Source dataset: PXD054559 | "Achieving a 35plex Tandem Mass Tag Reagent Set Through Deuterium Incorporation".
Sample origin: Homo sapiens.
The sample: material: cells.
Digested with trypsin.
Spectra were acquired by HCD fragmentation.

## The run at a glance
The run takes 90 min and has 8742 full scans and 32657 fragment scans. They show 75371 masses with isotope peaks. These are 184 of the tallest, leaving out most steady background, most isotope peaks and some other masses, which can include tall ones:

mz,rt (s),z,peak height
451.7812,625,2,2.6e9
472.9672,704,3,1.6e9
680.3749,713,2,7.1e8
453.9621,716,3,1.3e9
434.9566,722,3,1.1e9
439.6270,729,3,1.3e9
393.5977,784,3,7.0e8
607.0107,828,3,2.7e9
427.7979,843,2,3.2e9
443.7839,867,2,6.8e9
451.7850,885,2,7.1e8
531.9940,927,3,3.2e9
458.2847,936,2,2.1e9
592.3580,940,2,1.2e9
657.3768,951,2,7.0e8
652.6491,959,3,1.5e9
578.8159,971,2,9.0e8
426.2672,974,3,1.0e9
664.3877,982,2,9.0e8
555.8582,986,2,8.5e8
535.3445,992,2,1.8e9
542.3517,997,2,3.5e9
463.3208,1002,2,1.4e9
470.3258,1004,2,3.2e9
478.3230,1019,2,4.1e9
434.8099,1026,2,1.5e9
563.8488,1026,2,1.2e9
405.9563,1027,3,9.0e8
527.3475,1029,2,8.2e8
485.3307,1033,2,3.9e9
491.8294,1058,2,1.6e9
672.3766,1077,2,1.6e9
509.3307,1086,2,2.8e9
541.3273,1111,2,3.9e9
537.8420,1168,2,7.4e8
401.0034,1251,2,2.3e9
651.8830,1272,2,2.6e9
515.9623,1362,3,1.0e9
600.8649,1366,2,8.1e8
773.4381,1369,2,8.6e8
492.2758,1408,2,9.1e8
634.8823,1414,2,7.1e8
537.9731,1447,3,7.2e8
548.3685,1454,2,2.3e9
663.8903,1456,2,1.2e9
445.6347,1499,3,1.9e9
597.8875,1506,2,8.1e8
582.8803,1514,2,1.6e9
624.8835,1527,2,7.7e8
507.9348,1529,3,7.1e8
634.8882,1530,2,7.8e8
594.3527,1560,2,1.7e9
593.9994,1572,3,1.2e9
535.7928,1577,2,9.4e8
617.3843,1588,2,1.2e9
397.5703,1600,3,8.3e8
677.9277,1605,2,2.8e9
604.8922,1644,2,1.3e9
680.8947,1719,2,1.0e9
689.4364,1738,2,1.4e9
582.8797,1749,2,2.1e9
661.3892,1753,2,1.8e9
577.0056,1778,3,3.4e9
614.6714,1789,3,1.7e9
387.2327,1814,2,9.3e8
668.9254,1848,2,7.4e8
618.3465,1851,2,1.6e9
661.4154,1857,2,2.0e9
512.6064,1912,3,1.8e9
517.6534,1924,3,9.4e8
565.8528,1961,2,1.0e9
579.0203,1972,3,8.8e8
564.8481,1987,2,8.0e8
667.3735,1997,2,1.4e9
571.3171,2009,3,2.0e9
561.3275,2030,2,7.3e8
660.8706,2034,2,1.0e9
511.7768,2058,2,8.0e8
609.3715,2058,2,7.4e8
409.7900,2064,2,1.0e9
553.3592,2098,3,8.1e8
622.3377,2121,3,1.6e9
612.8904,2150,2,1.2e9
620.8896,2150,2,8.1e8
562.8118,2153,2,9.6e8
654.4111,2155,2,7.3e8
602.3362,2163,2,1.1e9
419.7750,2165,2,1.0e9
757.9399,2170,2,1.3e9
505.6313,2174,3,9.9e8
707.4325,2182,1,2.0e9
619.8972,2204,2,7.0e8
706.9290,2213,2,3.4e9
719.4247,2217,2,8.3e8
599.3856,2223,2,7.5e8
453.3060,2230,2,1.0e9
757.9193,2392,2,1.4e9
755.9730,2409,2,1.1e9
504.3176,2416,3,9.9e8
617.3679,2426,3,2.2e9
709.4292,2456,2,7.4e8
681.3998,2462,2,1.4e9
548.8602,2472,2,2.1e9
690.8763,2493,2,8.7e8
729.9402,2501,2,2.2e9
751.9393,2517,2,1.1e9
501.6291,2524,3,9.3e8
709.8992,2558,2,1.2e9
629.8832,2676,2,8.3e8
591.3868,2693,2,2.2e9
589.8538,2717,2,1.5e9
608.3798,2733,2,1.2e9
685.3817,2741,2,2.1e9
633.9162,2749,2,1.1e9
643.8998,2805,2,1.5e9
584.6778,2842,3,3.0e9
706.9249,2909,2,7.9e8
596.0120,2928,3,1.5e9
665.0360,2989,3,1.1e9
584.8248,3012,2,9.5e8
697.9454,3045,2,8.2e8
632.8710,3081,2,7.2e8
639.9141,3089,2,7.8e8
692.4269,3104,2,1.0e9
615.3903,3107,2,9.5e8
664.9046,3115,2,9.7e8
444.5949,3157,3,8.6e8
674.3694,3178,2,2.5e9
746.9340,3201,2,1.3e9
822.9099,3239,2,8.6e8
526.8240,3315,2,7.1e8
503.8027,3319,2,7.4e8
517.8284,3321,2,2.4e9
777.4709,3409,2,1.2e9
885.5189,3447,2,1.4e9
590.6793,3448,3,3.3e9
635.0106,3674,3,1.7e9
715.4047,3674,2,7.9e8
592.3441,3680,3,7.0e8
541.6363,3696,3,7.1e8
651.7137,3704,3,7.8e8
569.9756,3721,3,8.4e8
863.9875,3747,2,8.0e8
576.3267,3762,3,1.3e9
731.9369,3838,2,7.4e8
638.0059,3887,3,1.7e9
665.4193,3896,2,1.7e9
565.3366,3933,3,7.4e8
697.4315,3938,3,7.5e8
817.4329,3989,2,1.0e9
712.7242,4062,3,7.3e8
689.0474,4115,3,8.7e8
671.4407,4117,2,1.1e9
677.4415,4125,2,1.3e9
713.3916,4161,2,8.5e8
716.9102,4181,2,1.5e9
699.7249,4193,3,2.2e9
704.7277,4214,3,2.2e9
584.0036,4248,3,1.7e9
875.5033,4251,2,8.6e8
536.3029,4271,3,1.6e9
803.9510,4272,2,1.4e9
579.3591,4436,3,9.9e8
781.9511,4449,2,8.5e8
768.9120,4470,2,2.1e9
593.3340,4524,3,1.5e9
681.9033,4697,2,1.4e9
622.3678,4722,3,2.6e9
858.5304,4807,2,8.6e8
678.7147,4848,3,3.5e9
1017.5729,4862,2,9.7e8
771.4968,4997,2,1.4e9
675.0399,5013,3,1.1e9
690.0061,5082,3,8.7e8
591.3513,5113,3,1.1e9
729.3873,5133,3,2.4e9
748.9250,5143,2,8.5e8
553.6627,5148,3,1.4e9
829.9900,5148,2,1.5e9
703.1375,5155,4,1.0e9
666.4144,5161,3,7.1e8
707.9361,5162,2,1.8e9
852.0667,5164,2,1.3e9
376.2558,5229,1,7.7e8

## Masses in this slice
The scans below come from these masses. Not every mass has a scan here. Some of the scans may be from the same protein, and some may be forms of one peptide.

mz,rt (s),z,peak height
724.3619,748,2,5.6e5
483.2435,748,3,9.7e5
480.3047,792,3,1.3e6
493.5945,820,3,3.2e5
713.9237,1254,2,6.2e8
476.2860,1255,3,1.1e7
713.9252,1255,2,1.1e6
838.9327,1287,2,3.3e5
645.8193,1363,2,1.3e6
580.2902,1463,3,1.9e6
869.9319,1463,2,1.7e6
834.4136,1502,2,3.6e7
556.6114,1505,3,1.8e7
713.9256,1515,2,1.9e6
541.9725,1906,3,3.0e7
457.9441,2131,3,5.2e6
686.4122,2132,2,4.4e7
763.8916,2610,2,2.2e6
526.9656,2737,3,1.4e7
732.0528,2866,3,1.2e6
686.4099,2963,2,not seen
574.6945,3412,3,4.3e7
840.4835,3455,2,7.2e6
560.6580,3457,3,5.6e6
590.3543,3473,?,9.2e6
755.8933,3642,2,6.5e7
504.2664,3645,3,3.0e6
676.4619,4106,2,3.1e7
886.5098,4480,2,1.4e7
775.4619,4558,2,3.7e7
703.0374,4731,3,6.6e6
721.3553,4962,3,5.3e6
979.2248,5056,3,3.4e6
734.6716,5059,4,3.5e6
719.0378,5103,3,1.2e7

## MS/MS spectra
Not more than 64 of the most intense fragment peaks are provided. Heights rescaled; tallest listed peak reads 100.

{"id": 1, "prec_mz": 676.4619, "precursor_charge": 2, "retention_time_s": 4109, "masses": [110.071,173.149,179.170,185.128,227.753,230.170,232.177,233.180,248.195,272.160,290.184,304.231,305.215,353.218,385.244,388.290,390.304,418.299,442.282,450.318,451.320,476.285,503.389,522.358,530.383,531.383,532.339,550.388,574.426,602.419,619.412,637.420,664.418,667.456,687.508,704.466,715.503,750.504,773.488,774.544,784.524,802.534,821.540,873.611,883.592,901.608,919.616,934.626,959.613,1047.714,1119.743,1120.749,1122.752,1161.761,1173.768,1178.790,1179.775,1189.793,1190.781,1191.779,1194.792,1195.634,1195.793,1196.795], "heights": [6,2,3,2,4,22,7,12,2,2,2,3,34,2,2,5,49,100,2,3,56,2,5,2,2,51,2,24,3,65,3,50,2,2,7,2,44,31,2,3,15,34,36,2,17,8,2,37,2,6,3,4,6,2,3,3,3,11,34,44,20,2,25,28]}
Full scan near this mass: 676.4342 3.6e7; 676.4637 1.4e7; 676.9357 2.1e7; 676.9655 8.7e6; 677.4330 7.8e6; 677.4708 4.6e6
Proposed peptide: [TMTpro]-IIALSVK[TMTpro], 0.99
Protein: Small ribosomal subunit protein uS15m (MRPS15, P82914)
Explained peaks:
- 185.128: int IA
- 272.160: int ALS
- 305.215: cleaved tag
- 385.244: int IALS
- 390.304: a1+
- 418.299: b1+
- 451.320: y1+
- 503.389: a2+
- 531.383: b2+
- 550.388: y2+
- 574.426: a3+
- 602.419: b3+
- 619.412: y3-H2O+
- 637.420: y3+
- 667.456: p-H2O++
- 687.508: a4+
- 715.503: b4+
- 750.504: y4+
- 774.544: a5+
- 784.524: b5-H2O+
- 802.534: b5+
- 821.540: y5+
- 873.611: a6+
- 883.592: b6-H2O+
- 901.608: b6+
- 934.626: y6+

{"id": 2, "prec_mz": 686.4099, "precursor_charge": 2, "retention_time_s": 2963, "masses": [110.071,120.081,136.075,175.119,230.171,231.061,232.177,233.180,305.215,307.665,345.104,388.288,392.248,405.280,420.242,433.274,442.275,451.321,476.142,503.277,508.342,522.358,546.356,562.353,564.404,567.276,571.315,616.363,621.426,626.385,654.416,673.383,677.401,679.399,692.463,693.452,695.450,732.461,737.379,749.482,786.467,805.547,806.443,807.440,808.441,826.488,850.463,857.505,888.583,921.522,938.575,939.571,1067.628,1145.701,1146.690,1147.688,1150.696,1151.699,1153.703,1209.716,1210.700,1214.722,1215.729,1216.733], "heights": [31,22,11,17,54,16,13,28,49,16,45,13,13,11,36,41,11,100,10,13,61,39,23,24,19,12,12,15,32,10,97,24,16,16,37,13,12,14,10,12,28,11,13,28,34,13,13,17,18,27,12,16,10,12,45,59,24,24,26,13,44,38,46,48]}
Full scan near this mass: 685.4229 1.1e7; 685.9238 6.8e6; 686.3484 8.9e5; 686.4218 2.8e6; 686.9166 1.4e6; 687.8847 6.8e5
Proposed peptide: [TMTpro]-DM[Oxidation]IGIAK[TMTpro], 0.99
Protein: ATP-dependent RNA helicase DDX42 (DDX42, Q86XP3)
Explained peaks:
- 305.215: cleaved tag
- 392.248: a1+
- 420.242: b1+
- 451.321: y1+
- 503.277: b2-CH4SO+
- 522.358: y2+
- 567.276: b2+
- 616.363: b3-CH4SO+
- 654.416: p-CH4SO++
- 673.383: b4-CH4SO+
- 677.401: p-H2O++
- 692.463: y4+
- 737.379: b4+
- 786.467: b5-CH4SO+
- 805.547: y5+
- 850.463: b5+
- 857.505: b6-CH4SO+
- 888.583: y6-CH4SO+

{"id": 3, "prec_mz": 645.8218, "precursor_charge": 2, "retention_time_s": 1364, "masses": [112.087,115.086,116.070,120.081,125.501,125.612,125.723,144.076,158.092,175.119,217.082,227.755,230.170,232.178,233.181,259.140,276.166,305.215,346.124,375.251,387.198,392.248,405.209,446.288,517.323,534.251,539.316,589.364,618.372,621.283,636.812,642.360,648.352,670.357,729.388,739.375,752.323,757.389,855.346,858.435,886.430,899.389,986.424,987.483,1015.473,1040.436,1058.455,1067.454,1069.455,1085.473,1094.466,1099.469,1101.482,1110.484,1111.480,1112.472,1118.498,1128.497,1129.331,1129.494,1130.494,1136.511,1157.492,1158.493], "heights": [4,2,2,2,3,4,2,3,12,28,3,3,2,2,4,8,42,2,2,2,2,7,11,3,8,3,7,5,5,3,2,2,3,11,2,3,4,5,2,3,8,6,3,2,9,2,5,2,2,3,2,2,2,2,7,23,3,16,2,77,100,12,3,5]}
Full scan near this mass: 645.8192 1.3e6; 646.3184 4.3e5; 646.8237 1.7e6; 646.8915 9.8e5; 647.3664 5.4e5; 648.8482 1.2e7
Proposed peptide: [TMTpro]-SFMSEETR, 0.99
Protein: SEC14-like protein 4 (SEC14L4, Q9UDX3)
Explained peaks:
- 112.087: immonium R-NH3
- 120.081: immonium F
- 158.092: y1-NH3+
- 175.119: y1+
- 259.140: y2-NH3+
- 276.166: y2+
- 305.215: cleaved tag
- 346.124: int SEE
- 387.198: y3-H2O+
- 392.248: b1+
- 405.209: y3+
- 534.251: y4+
- 539.316: b2+
- 621.283: y5+
- 636.812: p-H2O++
- 642.360: a3+
- 670.357: b3+
- 729.388: a4+
- 739.375: b4-H2O+
- 752.323: y6+
- 757.389: b4+
- 858.435: a5+
- 886.430: b5+
- 899.389: y7+
- 987.483: a6+
- 1015.473: b6+

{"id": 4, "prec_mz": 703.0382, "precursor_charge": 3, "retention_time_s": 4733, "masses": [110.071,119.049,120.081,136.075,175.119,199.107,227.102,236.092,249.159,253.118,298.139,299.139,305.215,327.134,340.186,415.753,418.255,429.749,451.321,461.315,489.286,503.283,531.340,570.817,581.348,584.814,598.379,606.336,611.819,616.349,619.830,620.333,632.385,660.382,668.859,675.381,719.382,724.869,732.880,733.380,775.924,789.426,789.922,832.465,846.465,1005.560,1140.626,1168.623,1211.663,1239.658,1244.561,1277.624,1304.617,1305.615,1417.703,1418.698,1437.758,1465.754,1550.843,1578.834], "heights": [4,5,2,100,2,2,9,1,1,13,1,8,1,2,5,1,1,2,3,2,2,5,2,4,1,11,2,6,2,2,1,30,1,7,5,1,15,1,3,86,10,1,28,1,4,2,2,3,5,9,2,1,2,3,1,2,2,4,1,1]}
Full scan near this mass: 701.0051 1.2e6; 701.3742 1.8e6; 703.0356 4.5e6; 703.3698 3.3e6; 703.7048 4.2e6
Proposed peptide: [TMTpro]-RHPYFYAPELLYYA, 0.99
Protein: Albumin (ALB, P02769, Bos taurus), a common contaminant
Explained peaks:
- 110.071: immonium H
- 120.081: immonium F
- 136.075: immonium Y
- 199.107: int PE-CO
- 227.102: int PE
- 253.118: y2+
- 298.139: int APE
- 299.139: int YY-CO
- 305.215: cleaved tag
- 327.134: int YY
- 340.186: int PEL
- 429.749: b4++
- 461.315: b1+
- 503.283: b5++
- 581.348: b2-NH3+
- 584.814: b6++
- 598.379: b2+
- 611.819: b7-NH3++
- 620.333: b7++
- 668.859: b8++
- 724.869: b9-NH3++
- 733.380: b9++
- 789.922: b10++
- 846.465: b11++
- 1005.560: b5+
- 1140.626: a6+
- 1168.623: b6+
- 1211.663: a7+
- 1239.658: b7+
- 1437.758: a9+
- 1465.754: b9+
- 1550.843: a10+
- 1578.834: b10+

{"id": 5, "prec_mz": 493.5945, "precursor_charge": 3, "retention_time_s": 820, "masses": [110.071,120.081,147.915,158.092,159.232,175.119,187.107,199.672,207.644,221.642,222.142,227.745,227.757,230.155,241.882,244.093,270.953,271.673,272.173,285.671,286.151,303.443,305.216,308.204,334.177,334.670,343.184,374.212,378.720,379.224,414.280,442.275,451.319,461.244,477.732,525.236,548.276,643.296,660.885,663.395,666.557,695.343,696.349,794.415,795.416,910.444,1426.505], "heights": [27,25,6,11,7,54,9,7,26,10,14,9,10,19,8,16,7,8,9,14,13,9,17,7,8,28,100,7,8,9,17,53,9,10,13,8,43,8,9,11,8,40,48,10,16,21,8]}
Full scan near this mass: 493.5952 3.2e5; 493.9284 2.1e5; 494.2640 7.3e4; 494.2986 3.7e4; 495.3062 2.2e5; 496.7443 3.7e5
Proposed peptide: [TMTpro]-HQDVFSSAQR, 0.99
Protein: Laminin subunit gamma-2 (LAMC2, Q13753)
Explained peaks:
- 110.071: immonium H
- 120.081: immonium F
- 158.092: y1-NH3+
- 175.119: y1+
- 221.642: b1++
- 244.093: int QD
- 285.671: b2++
- 286.151: y2-NH3+
- 305.216: cleaved tag
- 334.177: b3-H2O++
- 334.670: b3-NH3++
- 343.184: b3++
- 374.212: y3+
- 414.280: a1+
- 442.275: b1+
- 461.244: y4+
- 548.276: y5+
- 695.343: y6+
- 794.415: y7+

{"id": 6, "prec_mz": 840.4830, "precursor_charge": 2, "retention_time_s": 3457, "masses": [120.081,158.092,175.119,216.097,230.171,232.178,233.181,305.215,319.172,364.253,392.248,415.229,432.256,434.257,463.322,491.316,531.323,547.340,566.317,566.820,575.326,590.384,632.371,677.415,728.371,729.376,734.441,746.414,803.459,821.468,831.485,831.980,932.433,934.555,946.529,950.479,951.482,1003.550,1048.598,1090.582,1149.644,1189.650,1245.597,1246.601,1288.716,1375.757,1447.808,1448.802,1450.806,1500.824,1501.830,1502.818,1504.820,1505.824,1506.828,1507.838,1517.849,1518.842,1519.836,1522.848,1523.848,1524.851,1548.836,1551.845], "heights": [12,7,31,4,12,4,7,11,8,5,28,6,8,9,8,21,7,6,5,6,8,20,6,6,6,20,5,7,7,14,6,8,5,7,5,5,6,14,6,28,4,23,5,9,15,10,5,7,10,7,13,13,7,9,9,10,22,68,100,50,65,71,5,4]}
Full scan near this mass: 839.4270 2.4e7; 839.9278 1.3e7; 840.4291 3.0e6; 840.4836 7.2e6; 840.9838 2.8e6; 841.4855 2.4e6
Proposed peptide: [TMTpro]-SVVSGSINTVLGSR, 0.99
Protein: Perilipin-2 (PLIN2, Q99541)
Explained peaks:
- 158.092: y1-NH3+
- 175.119: y1+
- 305.215: cleaved tag
- 319.172: y3+
- 364.253: a1+
- 392.248: b1+
- 415.229: y4-NH3+
- 432.256: y4+
- 463.322: a2+
- 491.316: b2+
- 531.323: y5+
- 590.384: b3+
- 632.371: y6+
- 677.415: b4+
- 734.441: b5+
- 746.414: y7+
- 803.459: b6-H2O+
- 821.468: b6+
- 831.485: p-H2O++
- 831.980: p-H2O++ isotope
- 934.555: b7+
- 946.529: y9+
- 1003.550: y10+
- 1048.598: b8+
- 1090.582: y11+
- 1149.644: b9+
- 1189.650: y12+
- 1288.716: y13+

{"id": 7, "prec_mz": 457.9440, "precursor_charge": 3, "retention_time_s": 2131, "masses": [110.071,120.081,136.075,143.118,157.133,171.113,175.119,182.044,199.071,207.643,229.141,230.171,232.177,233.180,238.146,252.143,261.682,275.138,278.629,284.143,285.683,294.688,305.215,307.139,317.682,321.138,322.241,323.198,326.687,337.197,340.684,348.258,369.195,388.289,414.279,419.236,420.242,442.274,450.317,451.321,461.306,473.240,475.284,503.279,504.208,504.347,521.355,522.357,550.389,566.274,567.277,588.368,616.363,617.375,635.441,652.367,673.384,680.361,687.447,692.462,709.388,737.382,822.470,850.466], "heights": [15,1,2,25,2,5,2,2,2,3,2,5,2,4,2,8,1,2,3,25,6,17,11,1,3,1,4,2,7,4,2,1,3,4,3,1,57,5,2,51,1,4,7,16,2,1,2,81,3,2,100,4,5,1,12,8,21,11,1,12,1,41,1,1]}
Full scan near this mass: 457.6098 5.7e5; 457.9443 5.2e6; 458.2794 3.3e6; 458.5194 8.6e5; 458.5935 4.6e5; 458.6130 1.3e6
Same neutral mass as scan 2, in a different charge state, but 14 min earlier. Recurring here: scan 2's b1+, b2+, b4+, b5+, y1+, y2+ and y4+.
Proposed peptide: [TMTpro]-DM[Oxidation]IGIAK[TMTpro], 0.99
Protein: ATP-dependent RNA helicase DDX42 (DDX42, Q86XP3)
Explained peaks:
- 143.118: int IG-CO
- 171.113: int IG
- 261.682: y2++
- 305.215: cleaved tag
- 420.242: b1+
- 451.321: y1+
- 503.279: b2-CH4SO+
- 504.347: y2-H2O+
- 522.357: y2+
- 567.277: b2+
- 616.363: b3-CH4SO+
- 635.441: y3+
- 652.367: a3+
- 673.384: b4-CH4SO+
- 680.361: b3+
- 692.462: y4+
- 709.388: a4+
- 737.382: b4+
- 822.470: a5+
- 850.466: b5+

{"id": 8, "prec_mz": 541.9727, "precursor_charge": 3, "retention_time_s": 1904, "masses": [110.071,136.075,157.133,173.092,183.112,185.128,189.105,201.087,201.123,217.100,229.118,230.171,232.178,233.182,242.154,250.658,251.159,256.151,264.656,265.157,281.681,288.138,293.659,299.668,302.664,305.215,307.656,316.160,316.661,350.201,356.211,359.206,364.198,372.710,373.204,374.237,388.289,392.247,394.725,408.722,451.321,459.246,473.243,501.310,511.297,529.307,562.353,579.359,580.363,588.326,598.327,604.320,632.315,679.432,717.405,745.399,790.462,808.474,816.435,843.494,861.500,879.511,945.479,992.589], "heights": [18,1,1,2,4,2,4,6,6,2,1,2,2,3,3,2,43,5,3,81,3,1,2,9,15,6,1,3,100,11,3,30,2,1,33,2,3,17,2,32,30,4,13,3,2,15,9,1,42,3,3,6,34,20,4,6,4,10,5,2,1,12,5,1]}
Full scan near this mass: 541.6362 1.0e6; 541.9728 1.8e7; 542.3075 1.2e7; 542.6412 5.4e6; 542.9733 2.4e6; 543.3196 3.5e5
Proposed peptide: [TMTpro]-SHCIAEVEK[TMTpro], 0.99
Protein: Albumin (ALB, P02769, Bos taurus), a common contaminant
Explained peaks:
- 110.071: immonium H
- 157.133: int IA-CO
- 173.092: int AE-CO
- 185.128: int IA
- 189.105: int CI-CO
- 201.087: int AE
- 201.123: int EV-CO
- 217.100: int CI
- 229.118: int EV
- 256.151: b2-H2O++
- 265.157: b2++
- 281.681: y2-H2O++
- 288.138: int CIA
- 305.215: cleaved tag
- 307.656: b3-H2O++
- 316.661: b3++
- 364.198: b4-H2O++
- 373.204: b4++
- 392.247: b1+
- 408.722: b5++
- 451.321: y1+
- 473.243: b6++
- 501.310: a2+
- 511.297: b2-H2O+
- 529.307: b2+
- 562.353: y2-H2O+
- 580.363: y2+
- 604.320: a3+
- 632.315: b3+
- 679.432: y3+
- 717.405: a4+
- 745.399: b4+
- 790.462: y4-H2O+
- 808.474: y4+
- 816.435: b5+
- 861.500: y5-H2O+
- 879.511: y5+
- 945.479: b6+
- 992.589: y6+

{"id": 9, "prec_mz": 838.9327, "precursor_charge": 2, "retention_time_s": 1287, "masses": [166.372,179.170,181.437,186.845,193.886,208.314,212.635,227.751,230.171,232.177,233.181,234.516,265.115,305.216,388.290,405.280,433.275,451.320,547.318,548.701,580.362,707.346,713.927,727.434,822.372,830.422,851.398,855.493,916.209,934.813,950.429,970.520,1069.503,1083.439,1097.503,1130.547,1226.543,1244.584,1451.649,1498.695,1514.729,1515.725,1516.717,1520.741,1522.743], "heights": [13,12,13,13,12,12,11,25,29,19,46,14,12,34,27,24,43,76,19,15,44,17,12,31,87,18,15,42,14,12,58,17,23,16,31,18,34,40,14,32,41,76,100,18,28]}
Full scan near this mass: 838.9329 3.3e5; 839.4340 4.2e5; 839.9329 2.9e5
Proposed peptide: [TMTpro]-QNC[Carbamidomethyl]DQFEK[TMTpro], 0.99
Protein: Albumin (ALB, P02769, Bos taurus), a common contaminant
Explained peaks:
- 305.216: cleaved tag
- 405.280: a1+
- 433.275: b1+
- 451.320: y1+
- 547.318: b2+
- 580.362: y2+
- 707.346: b3+
- 727.434: y3+
- 822.372: b4+
- 830.422: p-NH3++
- 855.493: y4+
- 950.429: b5+
- 970.520: y5+
- 1069.503: a6+
- 1097.503: b6+
- 1130.547: y6+
- 1226.543: b7+
- 1244.584: y7+

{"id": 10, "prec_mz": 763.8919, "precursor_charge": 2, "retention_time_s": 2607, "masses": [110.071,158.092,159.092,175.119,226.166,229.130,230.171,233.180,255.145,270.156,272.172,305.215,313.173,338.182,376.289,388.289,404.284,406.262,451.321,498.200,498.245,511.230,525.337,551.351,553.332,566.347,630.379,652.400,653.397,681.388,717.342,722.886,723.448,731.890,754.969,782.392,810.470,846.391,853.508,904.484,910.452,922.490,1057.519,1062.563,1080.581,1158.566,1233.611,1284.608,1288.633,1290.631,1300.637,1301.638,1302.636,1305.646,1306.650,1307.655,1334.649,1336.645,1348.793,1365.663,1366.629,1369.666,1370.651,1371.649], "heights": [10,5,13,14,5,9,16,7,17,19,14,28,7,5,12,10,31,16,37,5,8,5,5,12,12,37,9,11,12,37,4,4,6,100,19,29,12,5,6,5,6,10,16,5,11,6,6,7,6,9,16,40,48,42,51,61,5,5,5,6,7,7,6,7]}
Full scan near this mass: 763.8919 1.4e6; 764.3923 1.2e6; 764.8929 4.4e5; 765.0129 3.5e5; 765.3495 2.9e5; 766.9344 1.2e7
Proposed peptide: [TMTpro]-TFQPGSWM[Oxidation]PR, 0.99
Protein: NADH dehydrogenase [ubiquinone] 1 alpha subcomplex assembly factor 2 (NDUFAF2, Q8N183)
Explained peaks:
- 158.092: y1-NH3+
- 159.092: immonium W
- 175.119: y1+
- 255.145: y2-NH3+
- 272.172: y2+
- 305.215: cleaved tag
- 406.262: b1+
- 525.337: a2+
- 553.332: b2+
- 653.397: a3+
- 681.388: b3+
- 731.890: p-CH4SO++
- 782.392: y7-CH4SO+
- 846.391: y7+
- 904.484: b6-H2O+
- 910.452: y8-CH4SO+
- 922.490: b6+
- 1057.519: y9-CH4SO+
- 1334.649: b9-H2O+

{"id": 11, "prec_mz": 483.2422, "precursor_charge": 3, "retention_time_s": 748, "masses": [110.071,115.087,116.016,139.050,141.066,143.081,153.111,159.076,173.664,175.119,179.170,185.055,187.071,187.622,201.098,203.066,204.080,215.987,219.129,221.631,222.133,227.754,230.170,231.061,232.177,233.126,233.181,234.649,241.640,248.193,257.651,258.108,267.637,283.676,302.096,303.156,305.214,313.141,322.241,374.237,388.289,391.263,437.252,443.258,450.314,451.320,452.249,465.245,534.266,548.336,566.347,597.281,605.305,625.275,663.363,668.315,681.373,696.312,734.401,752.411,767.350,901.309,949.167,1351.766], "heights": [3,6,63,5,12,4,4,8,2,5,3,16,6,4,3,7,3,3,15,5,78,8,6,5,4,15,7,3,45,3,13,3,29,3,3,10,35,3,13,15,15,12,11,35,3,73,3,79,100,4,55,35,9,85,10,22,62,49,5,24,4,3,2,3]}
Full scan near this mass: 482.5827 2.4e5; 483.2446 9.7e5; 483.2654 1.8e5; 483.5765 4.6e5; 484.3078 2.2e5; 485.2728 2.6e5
Proposed peptide: [TMTpro]-C[Carbamidomethyl]C[Carbamidomethyl]AADDK[TMTpro], 0.99
Protein: Albumin (ALB, P02769, Bos taurus), a common contaminant
Explained peaks:
- 115.087: int AA-CO
- 143.081: int AA
- 159.076: int AD-CO
- 187.071: int AD
- 203.066: int DD-CO
- 231.061: int DD
- 258.108: int AAD
- 283.676: y2++
- 302.096: int ADD
- 305.214: cleaved tag
- 437.252: a1+
- 451.320: y1+
- 465.245: b1+
- 548.336: y2-H2O+
- 566.347: y2+
- 597.281: a2+
- 625.275: b2+
- 663.363: y3-H2O+
- 668.315: a3+
- 681.373: y3+
- 696.312: b3+
- 734.401: y4-H2O+
- 752.411: y4+
- 767.350: b4+

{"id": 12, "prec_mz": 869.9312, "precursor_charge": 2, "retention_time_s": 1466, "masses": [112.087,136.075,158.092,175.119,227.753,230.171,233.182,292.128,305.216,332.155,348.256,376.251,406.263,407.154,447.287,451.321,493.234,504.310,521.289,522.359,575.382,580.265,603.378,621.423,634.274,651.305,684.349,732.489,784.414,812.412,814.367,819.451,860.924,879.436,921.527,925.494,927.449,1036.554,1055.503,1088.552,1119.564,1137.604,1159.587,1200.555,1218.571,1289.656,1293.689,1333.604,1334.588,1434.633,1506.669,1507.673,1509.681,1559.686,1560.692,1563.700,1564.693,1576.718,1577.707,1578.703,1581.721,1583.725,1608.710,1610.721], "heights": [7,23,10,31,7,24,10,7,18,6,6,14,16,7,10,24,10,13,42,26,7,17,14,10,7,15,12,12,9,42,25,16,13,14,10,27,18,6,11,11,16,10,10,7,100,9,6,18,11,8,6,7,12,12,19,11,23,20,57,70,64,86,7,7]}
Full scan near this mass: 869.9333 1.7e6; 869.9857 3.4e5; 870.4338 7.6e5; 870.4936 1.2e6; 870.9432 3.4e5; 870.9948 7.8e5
Proposed peptide: [TMTpro]-TDYQLYASGSSSR, 0.99
Protein: TAF5-like RNA polymerase II p300/CBP-associated factor-associated factor 65 kDa subunit 5L (TAF5L, O75529)
Explained peaks:
- 112.087: immonium R-NH3
- 136.075: immonium Y
- 158.092: y1-NH3+
- 175.119: y1+
- 305.216: cleaved tag
- 332.155: y3-NH3+
- 406.263: b1+
- 407.154: int DYQ
- 493.234: y5+
- 521.289: b2+
- 580.265: y6+
- 634.274: y7-NH3+
- 651.305: y7+
- 684.349: b3+
- 784.414: a4+
- 812.412: b4+
- 814.367: y8+
- 860.924: p-H2O++
- 925.494: b5+
- 927.449: y9+
- 1055.503: y10+
- 1088.552: b6+
- 1159.587: b7+
- 1200.555: y11-H2O+
- 1218.571: y11+
- 1333.604: y12+

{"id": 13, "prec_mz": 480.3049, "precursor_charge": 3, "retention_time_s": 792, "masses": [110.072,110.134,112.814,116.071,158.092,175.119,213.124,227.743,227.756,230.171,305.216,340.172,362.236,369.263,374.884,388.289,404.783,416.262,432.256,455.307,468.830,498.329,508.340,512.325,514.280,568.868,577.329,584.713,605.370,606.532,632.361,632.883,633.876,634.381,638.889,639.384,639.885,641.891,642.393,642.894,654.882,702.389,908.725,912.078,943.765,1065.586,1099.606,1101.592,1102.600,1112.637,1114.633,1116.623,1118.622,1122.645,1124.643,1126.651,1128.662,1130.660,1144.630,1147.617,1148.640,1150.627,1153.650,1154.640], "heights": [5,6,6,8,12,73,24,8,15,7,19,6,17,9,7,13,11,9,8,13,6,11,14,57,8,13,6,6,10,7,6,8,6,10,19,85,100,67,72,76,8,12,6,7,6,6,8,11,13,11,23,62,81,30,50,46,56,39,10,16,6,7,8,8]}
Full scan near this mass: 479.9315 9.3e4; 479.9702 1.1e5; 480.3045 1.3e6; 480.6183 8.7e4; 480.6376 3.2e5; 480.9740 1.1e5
Proposed peptide: [TMTpro]-K[TMTpro]ATNLQR, 0.90
Protein: ATP-dependent RNA helicase DDX42 (DDX42, Q86XP3)
Explained peaks:
- 158.092: y1-NH3+
- 175.119: y1+
- 305.216: cleaved tag
- 369.263: b1++
- 404.783: b2++
- 416.262: y3+
- 455.307: b3++
- 512.325: b4++
- 568.868: b5++
- 702.389: y6+

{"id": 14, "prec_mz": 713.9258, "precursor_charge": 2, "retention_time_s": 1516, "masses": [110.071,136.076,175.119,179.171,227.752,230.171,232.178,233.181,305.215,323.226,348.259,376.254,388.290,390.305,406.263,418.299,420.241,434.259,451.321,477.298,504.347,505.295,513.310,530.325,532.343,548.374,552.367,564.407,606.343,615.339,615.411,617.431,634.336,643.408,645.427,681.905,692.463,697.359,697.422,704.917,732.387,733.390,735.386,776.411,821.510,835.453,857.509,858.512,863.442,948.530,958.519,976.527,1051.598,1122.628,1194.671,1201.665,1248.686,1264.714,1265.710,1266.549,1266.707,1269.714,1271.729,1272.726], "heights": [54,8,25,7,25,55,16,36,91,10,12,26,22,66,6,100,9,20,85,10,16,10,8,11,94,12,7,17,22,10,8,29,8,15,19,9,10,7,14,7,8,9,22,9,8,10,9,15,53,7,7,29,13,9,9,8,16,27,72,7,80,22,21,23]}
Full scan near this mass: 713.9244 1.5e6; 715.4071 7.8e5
Proposed peptide: [TMTpro]-ATEEQLK[TMTpro], 0.99
Protein: Albumin (ALB, P02769, Bos taurus) (or a close relative), a common contaminant
Explained peaks:
- 305.215: cleaved tag
- 348.259: a1+
- 376.254: b1+
- 451.321: y1+
- 477.298: b2+
- 564.407: y2+
- 606.343: b3+
- 692.463: y3+
- 704.917: p-H2O++
- 735.386: b4+
- 821.510: y4+
- 835.453: a5+
- 863.442: b5+
- 948.530: a6+
- 958.519: b6-H2O+
- 976.527: b6+
- 1051.598: y6+

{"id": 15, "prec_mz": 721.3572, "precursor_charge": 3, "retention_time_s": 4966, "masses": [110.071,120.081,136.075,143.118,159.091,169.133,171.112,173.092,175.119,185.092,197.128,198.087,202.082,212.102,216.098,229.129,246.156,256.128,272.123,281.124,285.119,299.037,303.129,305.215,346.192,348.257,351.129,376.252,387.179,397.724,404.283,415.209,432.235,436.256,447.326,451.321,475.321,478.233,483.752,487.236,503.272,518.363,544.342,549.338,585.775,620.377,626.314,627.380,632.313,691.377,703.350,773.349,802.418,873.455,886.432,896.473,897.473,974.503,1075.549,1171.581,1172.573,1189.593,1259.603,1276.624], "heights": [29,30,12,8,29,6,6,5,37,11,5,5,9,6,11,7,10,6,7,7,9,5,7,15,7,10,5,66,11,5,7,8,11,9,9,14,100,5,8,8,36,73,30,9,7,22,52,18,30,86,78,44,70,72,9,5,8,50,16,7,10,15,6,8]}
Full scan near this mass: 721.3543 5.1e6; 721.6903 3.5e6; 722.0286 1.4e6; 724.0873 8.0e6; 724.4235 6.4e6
Proposed peptide: [TMTpro]-AVC[Trioxidation]M[Oxidation]LSNTTAVAEAWAR, 0.90
Protein: Tubulin alpha-1C chain (TUBA1C, Q9BQE3)
Explained peaks:
- 143.118: int AV-CO
- 159.091: immonium W
- 171.112: int AV
- 173.092: int TA
- 175.119: y1+
- 198.087: int NT-H2O
- 202.082: int SN
- 216.098: int NT
- 229.129: y2-NH3+
- 246.156: y2+
- 272.123: int AEA
- 285.119: int SNT-H2O
- 299.037: int C[Trioxidation]M[Oxidation]
- 303.129: int SNT
- 305.215: cleaved tag
- 348.257: a1+
- 376.252: b1+
- 415.209: y3-NH3+
- 432.235: y3+
- 447.326: a2+
- 475.321: b2+
- 503.272: y4+
- 626.314: b3+
- 632.313: y5+
- 703.350: y6+
- 773.349: b4+
- 802.418: y7+
- 873.455: y8+
- 886.432: b5+
- 974.503: y9+
- 1075.549: y10+
- 1171.581: y11-H2O+
- 1172.573: y11-NH3+
- 1189.593: y11+
- 1259.603: y12-NH3+
- 1276.624: y12+

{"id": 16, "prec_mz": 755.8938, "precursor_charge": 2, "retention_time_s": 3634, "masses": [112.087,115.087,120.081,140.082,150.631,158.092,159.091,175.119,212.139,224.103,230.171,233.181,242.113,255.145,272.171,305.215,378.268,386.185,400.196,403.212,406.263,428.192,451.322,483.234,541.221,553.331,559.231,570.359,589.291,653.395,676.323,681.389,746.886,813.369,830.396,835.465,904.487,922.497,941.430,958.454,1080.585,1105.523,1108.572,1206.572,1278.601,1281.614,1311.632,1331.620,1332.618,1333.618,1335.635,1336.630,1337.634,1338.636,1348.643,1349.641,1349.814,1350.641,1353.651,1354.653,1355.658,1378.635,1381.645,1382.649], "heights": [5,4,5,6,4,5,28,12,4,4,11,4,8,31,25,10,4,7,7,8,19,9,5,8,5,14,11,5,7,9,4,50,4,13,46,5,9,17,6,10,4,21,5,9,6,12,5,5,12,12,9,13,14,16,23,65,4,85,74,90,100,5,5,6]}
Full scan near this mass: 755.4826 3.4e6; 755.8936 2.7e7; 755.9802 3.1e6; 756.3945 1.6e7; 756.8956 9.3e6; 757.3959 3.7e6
Against scan 10, this peptide measures about 16.00 Da lighter. Shared peaks include scan 10's b1+, b2+, b3+, b6+, y1+ and y2+. Shifted by that mass: scan 10's y7+ to 830.396.
Proposed peptide: [TMTpro]-TFQPGSWMPR, 0.99
Protein: NADH dehydrogenase [ubiquinone] 1 alpha subcomplex assembly factor 2 (NDUFAF2, Q8N183)
Explained peaks:
- 112.087: immonium R-NH3
- 120.081: immonium F
- 158.092: y1-NH3+
- 159.091: immonium W
- 175.119: y1+
- 224.103: int PGS-H2O
- 242.113: int PGS
- 255.145: y2-NH3+
- 272.171: y2+
- 305.215: cleaved tag
- 378.268: a1+
- 386.185: y3-NH3+
- 403.212: y3+
- 406.263: b1+
- 428.192: int PGSW
- 553.331: b2+
- 559.231: int PGSWM
- 589.291: y4+
- 653.395: a3+
- 676.323: y5+
- 681.389: b3+
- 746.886: p-H2O++
- 813.369: y7-NH3+
- 830.396: y7+
- 835.465: b5+
- 904.487: b6-H2O+
- 922.497: b6+
- 941.430: y8-NH3+
- 958.454: y8+
- 1080.585: a7+
- 1105.523: y9+
- 1108.572: b7+

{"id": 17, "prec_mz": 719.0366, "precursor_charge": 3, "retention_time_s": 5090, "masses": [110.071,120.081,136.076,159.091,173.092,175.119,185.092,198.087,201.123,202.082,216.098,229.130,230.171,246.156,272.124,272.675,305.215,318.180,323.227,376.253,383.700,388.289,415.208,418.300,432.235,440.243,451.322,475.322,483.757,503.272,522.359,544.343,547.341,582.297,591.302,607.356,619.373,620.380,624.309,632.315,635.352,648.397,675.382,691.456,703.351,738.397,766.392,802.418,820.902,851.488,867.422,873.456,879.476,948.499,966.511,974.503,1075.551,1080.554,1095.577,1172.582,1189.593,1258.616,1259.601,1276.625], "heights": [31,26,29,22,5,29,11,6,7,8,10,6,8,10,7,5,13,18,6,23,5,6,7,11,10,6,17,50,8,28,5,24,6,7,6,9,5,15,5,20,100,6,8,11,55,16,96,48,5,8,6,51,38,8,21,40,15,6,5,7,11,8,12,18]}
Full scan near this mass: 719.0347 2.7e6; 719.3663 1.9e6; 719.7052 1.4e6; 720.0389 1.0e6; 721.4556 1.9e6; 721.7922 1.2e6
Against scan 15, this peptide measures about 6.96 Da lighter. Shared peaks include scan 15's y5+, y6+, y7+, y8+, y9+, y10+, y11+ and y12+. Shifted by that mass: scan 15's b4+ to 766.392, b5+ to 879.476.
Proposed peptide: [TMTpro]-AVC[Carbamidomethyl]MLSNTTAVAEAWAR, 0.99
Protein: Tubulin alpha-1C chain (TUBA1C, Q9BQE3)
Explained peaks:
- 159.091: immonium W
- 173.092: int TA
- 175.119: y1+
- 198.087: int NT-H2O
- 201.123: int LS
- 202.082: int SN
- 216.098: int NT
- 229.130: y2-NH3+
- 246.156: y2+
- 272.124: int AEA
- 305.215: cleaved tag
- 376.253: b1+
- 415.208: y3-NH3+
- 432.235: y3+
- 475.322: b2+
- 503.272: y4+
- 607.356: a3+
- 632.315: y5+
- 635.352: b3+
- 703.351: y6+
- 738.397: a4+
- 766.392: b4+
- 802.418: y7+
- 873.456: y8+
- 879.476: b5+
- 948.499: b6-H2O+
- 966.511: b6+
- 974.503: y9+
- 1075.551: y10+
- 1080.554: b7+
- 1172.582: y11-NH3+
- 1189.593: y11+
- 1258.616: y12-H2O+
- 1259.601: y12-NH3+
- 1276.625: y12+

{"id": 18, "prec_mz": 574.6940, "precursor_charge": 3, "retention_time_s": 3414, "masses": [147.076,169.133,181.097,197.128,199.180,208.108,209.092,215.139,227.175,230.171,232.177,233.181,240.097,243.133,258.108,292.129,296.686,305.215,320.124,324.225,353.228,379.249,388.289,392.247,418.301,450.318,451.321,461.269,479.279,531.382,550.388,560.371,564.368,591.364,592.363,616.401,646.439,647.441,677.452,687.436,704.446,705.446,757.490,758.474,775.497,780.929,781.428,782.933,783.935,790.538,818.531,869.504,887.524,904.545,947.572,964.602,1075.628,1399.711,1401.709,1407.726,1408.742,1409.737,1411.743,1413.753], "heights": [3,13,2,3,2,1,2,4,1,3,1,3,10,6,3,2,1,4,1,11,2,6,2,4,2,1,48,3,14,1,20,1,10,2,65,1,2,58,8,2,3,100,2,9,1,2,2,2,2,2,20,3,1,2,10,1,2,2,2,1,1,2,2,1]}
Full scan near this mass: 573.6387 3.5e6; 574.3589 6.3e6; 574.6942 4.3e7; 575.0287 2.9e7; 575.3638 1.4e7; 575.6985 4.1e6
Proposed peptide: [TMTpro]-SSLLIEQPVK[TMTpro], 0.99
Protein: Polyhomeotic-like protein 3 (PHC3, Q8NDX5)
Explained peaks:
- 169.133: int PV-CO
- 197.128: int PV
- 199.180: int LL-CO
- 215.139: int IE-CO
- 227.175: int LL
- 240.097: int EQ-H2O
- 243.133: int IE
- 258.108: int EQ
- 305.215: cleaved tag
- 324.225: y3++
- 392.247: b1+
- 451.321: y1+
- 461.269: b2-H2O+
- 479.279: b2+
- 550.388: y2+
- 564.368: a3+
- 592.363: b3+
- 647.441: y3+
- 677.452: a4+
- 687.436: b4-H2O+
- 705.446: b4+
- 757.490: y4-H2O+
- 758.474: y4-NH3+
- 775.497: y4+
- 790.538: a5+
- 818.531: b5+
- 887.524: y5-NH3+
- 904.545: y5+
- 947.572: b6+
- 1075.628: b7+

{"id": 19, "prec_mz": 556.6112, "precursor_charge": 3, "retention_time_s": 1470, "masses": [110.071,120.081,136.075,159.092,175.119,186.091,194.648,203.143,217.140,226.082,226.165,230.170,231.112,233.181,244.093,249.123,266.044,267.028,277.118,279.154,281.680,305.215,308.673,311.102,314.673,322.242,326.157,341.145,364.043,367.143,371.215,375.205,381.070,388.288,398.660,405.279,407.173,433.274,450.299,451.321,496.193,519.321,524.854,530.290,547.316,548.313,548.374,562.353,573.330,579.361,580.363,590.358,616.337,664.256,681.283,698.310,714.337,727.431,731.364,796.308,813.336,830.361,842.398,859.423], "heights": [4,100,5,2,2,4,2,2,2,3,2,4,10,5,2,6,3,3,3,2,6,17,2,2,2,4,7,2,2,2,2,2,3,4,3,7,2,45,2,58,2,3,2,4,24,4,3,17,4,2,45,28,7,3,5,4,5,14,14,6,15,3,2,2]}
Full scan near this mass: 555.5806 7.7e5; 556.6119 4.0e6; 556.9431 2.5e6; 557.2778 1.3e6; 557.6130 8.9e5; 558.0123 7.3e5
Compared with scan 9, the neutral mass is about 9.04 Da lighter. Recurring here: scan 9's b1+, b2+, y1+, y2+ and y3+. Shifted by that mass: that scan's b3+ to 698.310, b4+ to 813.336.
Proposed peptide: [TMTpro]-QNC[Trioxidation]DQFEK[TMTpro], 0.90
Protein: Albumin (ALB, P02769, Bos taurus), a common contaminant
Explained peaks:
- 120.081: immonium F
- 226.165: y1++
- 244.093: int DQ
- 249.123: int FE-CO
- 266.044: int NC[Trioxidation]
- 267.028: int C[Trioxidation]D
- 277.118: int FE
- 281.680: y2-H2O++
- 305.215: cleaved tag
- 381.070: int NC[Trioxidation]D
- 405.279: a1+
- 433.274: b1+
- 451.321: y1+
- 519.321: a2+
- 530.290: b2-NH3+
- 547.316: b2+
- 562.353: y2-H2O+
- 580.363: y2+
- 681.283: b3-NH3+
- 698.310: b3+
- 727.431: y3+
- 796.308: b4-NH3+
- 813.336: b4+

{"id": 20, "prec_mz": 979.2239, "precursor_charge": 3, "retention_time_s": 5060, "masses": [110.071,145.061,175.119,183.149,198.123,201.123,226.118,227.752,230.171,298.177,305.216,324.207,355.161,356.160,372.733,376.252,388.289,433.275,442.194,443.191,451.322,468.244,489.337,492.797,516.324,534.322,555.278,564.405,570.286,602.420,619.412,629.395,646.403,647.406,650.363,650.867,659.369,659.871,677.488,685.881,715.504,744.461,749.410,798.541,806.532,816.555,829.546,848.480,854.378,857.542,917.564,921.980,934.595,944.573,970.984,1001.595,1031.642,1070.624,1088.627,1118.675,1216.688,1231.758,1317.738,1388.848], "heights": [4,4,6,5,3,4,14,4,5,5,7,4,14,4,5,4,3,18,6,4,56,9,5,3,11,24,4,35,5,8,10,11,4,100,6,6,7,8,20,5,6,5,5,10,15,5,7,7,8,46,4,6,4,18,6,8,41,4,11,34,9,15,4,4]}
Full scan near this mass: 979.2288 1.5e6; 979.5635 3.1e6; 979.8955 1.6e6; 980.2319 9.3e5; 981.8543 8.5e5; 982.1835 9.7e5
Proposed peptide: [TMTpro]-QTLPISGSQTGSSGVISPQELLK[TMTpro], 0.99
Protein: mRNA-decapping enzyme 1B (DCP1B, Q8IZD4)
Explained peaks:
- 145.061: int SG
- 198.123: int PQ-CO
- 201.123: int IS
- 226.118: int PQ
- 298.177: int PIS
- 305.216: cleaved tag
- 355.161: int PQE
- 433.275: b1+
- 442.194: int SPQE
- 451.322: y1+
- 468.244: int PQEL
- 516.324: y6++
- 534.322: b2+
- 564.405: y2+
- 570.286: int PISGSQ
- 619.412: a3+
- 629.395: b3-H2O+
- 647.406: b3+
- 677.488: y3+
- 744.461: b4+
- 806.532: y4+
- 829.546: a5+
- 857.542: b5+
- 917.564: y5-NH3+
- 934.595: y5+
- 944.573: b6+
- 1001.595: b7+
- 1031.642: y6+
- 1070.624: b8-H2O+
- 1088.627: b8+
- 1118.675: y7+
- 1216.688: b9+
- 1231.758: y8+
- 1317.738: b10+

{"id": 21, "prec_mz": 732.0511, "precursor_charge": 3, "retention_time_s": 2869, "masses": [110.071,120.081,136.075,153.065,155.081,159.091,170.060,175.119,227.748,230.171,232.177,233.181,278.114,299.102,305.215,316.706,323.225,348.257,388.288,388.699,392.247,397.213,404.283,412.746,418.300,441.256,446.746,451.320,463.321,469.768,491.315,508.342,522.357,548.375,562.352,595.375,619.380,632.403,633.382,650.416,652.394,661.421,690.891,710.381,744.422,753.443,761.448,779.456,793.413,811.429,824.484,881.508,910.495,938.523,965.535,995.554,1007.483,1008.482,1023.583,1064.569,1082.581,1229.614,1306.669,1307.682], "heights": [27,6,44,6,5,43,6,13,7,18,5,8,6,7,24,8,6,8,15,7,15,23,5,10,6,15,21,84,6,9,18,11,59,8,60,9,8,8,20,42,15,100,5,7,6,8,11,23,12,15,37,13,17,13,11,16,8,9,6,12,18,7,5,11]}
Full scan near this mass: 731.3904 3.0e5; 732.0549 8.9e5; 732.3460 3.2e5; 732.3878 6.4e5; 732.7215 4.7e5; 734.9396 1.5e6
Proposed peptide: [TMTpro]-SVAVYGGGSM[Oxidation]WEQAK[TMTpro], 0.99
Protein: ATP-dependent RNA helicase DDX42 (DDX42, Q86XP3)
Explained peaks:
- 136.075: immonium Y
- 159.091: immonium W
- 278.114: int YGG
- 305.215: cleaved tag
- 392.247: b1+
- 451.320: y1+
- 463.321: a2+
- 491.315: b2+
- 522.357: y2+
- 562.352: b3+
- 632.403: y3-H2O+
- 650.416: y3+
- 661.421: b4+
- 761.448: y4-H2O+
- 779.456: y4+
- 824.484: b5+
- 881.508: b6+
- 938.523: b7+
- 965.535: y5+
- 995.554: b8+
- 1064.569: b9-H2O+
- 1082.581: b9+
- 1229.614: b10+
- 1306.669: y10-CH4SO+

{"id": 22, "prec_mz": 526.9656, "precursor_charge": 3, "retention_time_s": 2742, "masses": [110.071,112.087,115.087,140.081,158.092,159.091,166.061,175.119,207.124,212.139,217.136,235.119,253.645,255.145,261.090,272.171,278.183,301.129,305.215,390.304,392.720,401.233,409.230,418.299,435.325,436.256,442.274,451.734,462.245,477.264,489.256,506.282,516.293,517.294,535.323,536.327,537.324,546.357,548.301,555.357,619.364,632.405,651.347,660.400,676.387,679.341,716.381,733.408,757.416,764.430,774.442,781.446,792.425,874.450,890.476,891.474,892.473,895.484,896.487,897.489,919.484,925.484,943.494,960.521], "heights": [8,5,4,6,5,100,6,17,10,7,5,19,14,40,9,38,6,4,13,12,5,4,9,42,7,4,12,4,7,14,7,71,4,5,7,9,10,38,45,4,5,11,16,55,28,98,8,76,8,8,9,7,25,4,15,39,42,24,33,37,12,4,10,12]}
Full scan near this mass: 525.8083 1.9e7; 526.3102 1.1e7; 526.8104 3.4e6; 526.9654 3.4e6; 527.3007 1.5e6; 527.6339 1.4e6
Proposed peptide: [TMTpro]-LQNWGGLPHPR, 0.99
Protein: Probable RNA/DNA demethylase ALKBH6 (ALKBH6, Q3KRA9)
Explained peaks:
- 110.071: immonium H
- 112.087: immonium R-NH3
- 158.092: y1-NH3+
- 159.091: immonium W
- 175.119: y1+
- 207.124: int PH-CO
- 235.119: int PH
- 253.645: y4++
- 255.145: y2-NH3+
- 272.171: y2+
- 301.129: int NW
- 305.215: cleaved tag
- 390.304: a1+
- 409.230: y3+
- 418.299: b1+
- 451.734: y8-NH3++
- 489.256: y4-NH3+
- 506.282: y4+
- 546.357: b2+
- 619.364: y5+
- 632.405: a3+
- 660.400: b3+
- 676.387: y6+
- 716.381: y7-NH3+
- 733.408: y7+
- 919.484: y8+
- 943.494: b6-NH3+
- 960.521: b6+

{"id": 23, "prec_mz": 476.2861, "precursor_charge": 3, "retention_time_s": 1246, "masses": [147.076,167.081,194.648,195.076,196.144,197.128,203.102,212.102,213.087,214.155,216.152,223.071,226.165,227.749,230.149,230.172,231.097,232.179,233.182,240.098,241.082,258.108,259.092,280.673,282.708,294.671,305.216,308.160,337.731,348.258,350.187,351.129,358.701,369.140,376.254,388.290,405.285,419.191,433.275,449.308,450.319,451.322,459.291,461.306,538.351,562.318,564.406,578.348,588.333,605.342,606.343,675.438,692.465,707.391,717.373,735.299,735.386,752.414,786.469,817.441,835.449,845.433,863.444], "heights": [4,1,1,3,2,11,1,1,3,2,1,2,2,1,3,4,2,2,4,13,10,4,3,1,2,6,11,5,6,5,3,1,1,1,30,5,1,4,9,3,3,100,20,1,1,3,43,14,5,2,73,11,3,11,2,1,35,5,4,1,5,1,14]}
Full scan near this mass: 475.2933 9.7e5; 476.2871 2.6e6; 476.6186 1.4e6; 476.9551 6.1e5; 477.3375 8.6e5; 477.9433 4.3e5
The same neutral mass as scan 14, in a different charge state, but 4 min earlier. Recurring here: scan 14's b1+, b3+, b4+, b5+, y1+, y2+ and y3+.
Proposed peptide: [TMTpro]-ATEEQLK[TMTpro], 0.95
Protein: Albumin (ALB, P02769, Bos taurus) (or a close relative), a common contaminant
Explained peaks:
- 203.102: int TE-CO
- 213.087: int TE-H2O
- 226.165: y1++
- 231.097: int TE
- 240.098: int EQ-H2O
- 241.082: int EE-H2O
- 258.108: int EQ
- 259.092: int EE
- 282.708: y2++
- 305.216: cleaved tag
- 348.258: a1+
- 376.254: b1+
- 449.308: a2+
- 451.322: y1+
- 459.291: b2-H2O+
- 564.406: y2+
- 578.348: a3+
- 588.333: b3-H2O+
- 606.343: b3+
- 675.438: y3-NH3+
- 692.465: y3+
- 707.391: a4+
- 717.373: b4-H2O+
- 735.386: b4+
- 835.449: a5+
- 845.433: b5-H2O+
- 863.444: b5+

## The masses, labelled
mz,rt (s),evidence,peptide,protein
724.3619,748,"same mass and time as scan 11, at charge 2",[TMTpro]-C[Carbamidomethyl]C[Carbamidomethyl]AADDK[TMTpro],"ALB of Bos taurus, a contaminant"
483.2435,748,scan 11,[TMTpro]-C[Carbamidomethyl]C[Carbamidomethyl]AADDK[TMTpro],"ALB of Bos taurus, a contaminant"
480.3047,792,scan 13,[TMTpro]-K[TMTpro]ATNLQR,DDX42
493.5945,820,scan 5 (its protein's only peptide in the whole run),[TMTpro]-HQDVFSSAQR,LAMC2 (rests on one peptide)
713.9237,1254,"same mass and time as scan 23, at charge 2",[TMTpro]-ATEEQLK[TMTpro],"ALB of Bos taurus (or a close relative), a contaminant"
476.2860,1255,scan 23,[TMTpro]-ATEEQLK[TMTpro],"ALB of Bos taurus (or a close relative), a contaminant"
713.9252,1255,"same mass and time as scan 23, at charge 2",[TMTpro]-ATEEQLK[TMTpro],"ALB of Bos taurus (or a close relative), a contaminant"
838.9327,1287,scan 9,[TMTpro]-QNC[Carbamidomethyl]DQFEK[TMTpro],"ALB of Bos taurus, a contaminant"
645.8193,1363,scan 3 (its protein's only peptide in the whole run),[TMTpro]-SFMSEETR,SEC14L4 (rests on one peptide)
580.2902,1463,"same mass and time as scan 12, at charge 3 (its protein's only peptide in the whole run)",[TMTpro]-TDYQLYASGSSSR,TAF5L (rests on one peptide)
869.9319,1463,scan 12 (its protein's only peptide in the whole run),[TMTpro]-TDYQLYASGSSSR,TAF5L (rests on one peptide)
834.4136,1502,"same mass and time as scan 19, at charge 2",[TMTpro]-QNC[Trioxidation]DQFEK[TMTpro],"ALB of Bos taurus, a contaminant"
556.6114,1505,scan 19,[TMTpro]-QNC[Trioxidation]DQFEK[TMTpro],"ALB of Bos taurus, a contaminant"
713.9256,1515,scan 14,[TMTpro]-ATEEQLK[TMTpro],"ALB of Bos taurus (or a close relative), a contaminant"
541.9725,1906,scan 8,[TMTpro]-SHCIAEVEK[TMTpro],"ALB of Bos taurus, a contaminant"
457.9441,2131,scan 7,[TMTpro]-DM[Oxidation]IGIAK[TMTpro],DDX42
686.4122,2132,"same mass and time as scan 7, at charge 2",[TMTpro]-DM[Oxidation]IGIAK[TMTpro],DDX42
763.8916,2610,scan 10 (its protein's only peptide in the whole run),[TMTpro]-TFQPGSWM[Oxidation]PR,NDUFAF2 (rests on one peptide)
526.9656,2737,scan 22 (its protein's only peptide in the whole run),[TMTpro]-LQNWGGLPHPR,ALKBH6 (rests on one peptide)
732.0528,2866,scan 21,[TMTpro]-SVAVYGGGSM[Oxidation]WEQAK[TMTpro],DDX42
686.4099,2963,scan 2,[TMTpro]-DM[Oxidation]IGIAK[TMTpro],DDX42
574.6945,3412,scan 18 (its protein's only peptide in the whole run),[TMTpro]-SSLLIEQPVK[TMTpro],PHC3 (rests on one peptide)
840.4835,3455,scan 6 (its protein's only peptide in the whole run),[TMTpro]-SVVSGSINTVLGSR,PLIN2 (rests on one peptide)
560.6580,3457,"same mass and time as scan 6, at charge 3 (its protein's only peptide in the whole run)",[TMTpro]-SVVSGSINTVLGSR,PLIN2 (rests on one peptide)
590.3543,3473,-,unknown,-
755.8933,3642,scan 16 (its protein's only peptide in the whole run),[TMTpro]-TFQPGSWMPR,NDUFAF2 (rests on one peptide)
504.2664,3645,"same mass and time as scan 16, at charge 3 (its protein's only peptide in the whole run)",[TMTpro]-TFQPGSWMPR,NDUFAF2 (rests on one peptide)
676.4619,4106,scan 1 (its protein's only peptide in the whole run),[TMTpro]-IIALSVK[TMTpro],MRPS15 (rests on one peptide)
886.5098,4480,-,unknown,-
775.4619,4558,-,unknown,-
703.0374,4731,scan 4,[TMTpro]-RHPYFYAPELLYYA,"ALB of Bos taurus, a contaminant"
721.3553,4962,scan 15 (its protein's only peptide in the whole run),[TMTpro]-AVC[Trioxidation]M[Oxidation]LSNTTAVAEAWAR,TUBA1C (rests on one peptide)
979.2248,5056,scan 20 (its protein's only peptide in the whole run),[TMTpro]-QTLPISGSQTGSSGVISPQELLK[TMTpro],DCP1B (rests on one peptide)
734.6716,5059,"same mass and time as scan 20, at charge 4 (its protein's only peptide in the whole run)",[TMTpro]-QTLPISGSQTGSSGVISPQELLK[TMTpro],DCP1B (rests on one peptide)
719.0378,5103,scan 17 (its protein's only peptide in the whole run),[TMTpro]-AVC[Carbamidomethyl]MLSNTTAVAEAWAR,TUBA1C (rests on one peptide)

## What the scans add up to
- Scans 2, 7, 13 and 21: 3 peptides of ATP-dependent RNA helicase DDX42 (DDX42, Q86XP3). These scans cover residues 292-298, 357-371 and 394-400 of its 938 residues.
- Scans 4, 8, 9, 11, 14, 19 and 23: 5 peptides of Albumin (ALB, P02769, Bos taurus), a common contaminant. These scans cover residues 168-181, 310-318, 413-420, 562-568 and 581-587 of its 607 residues. 1 of the peptides could also come from a close relative.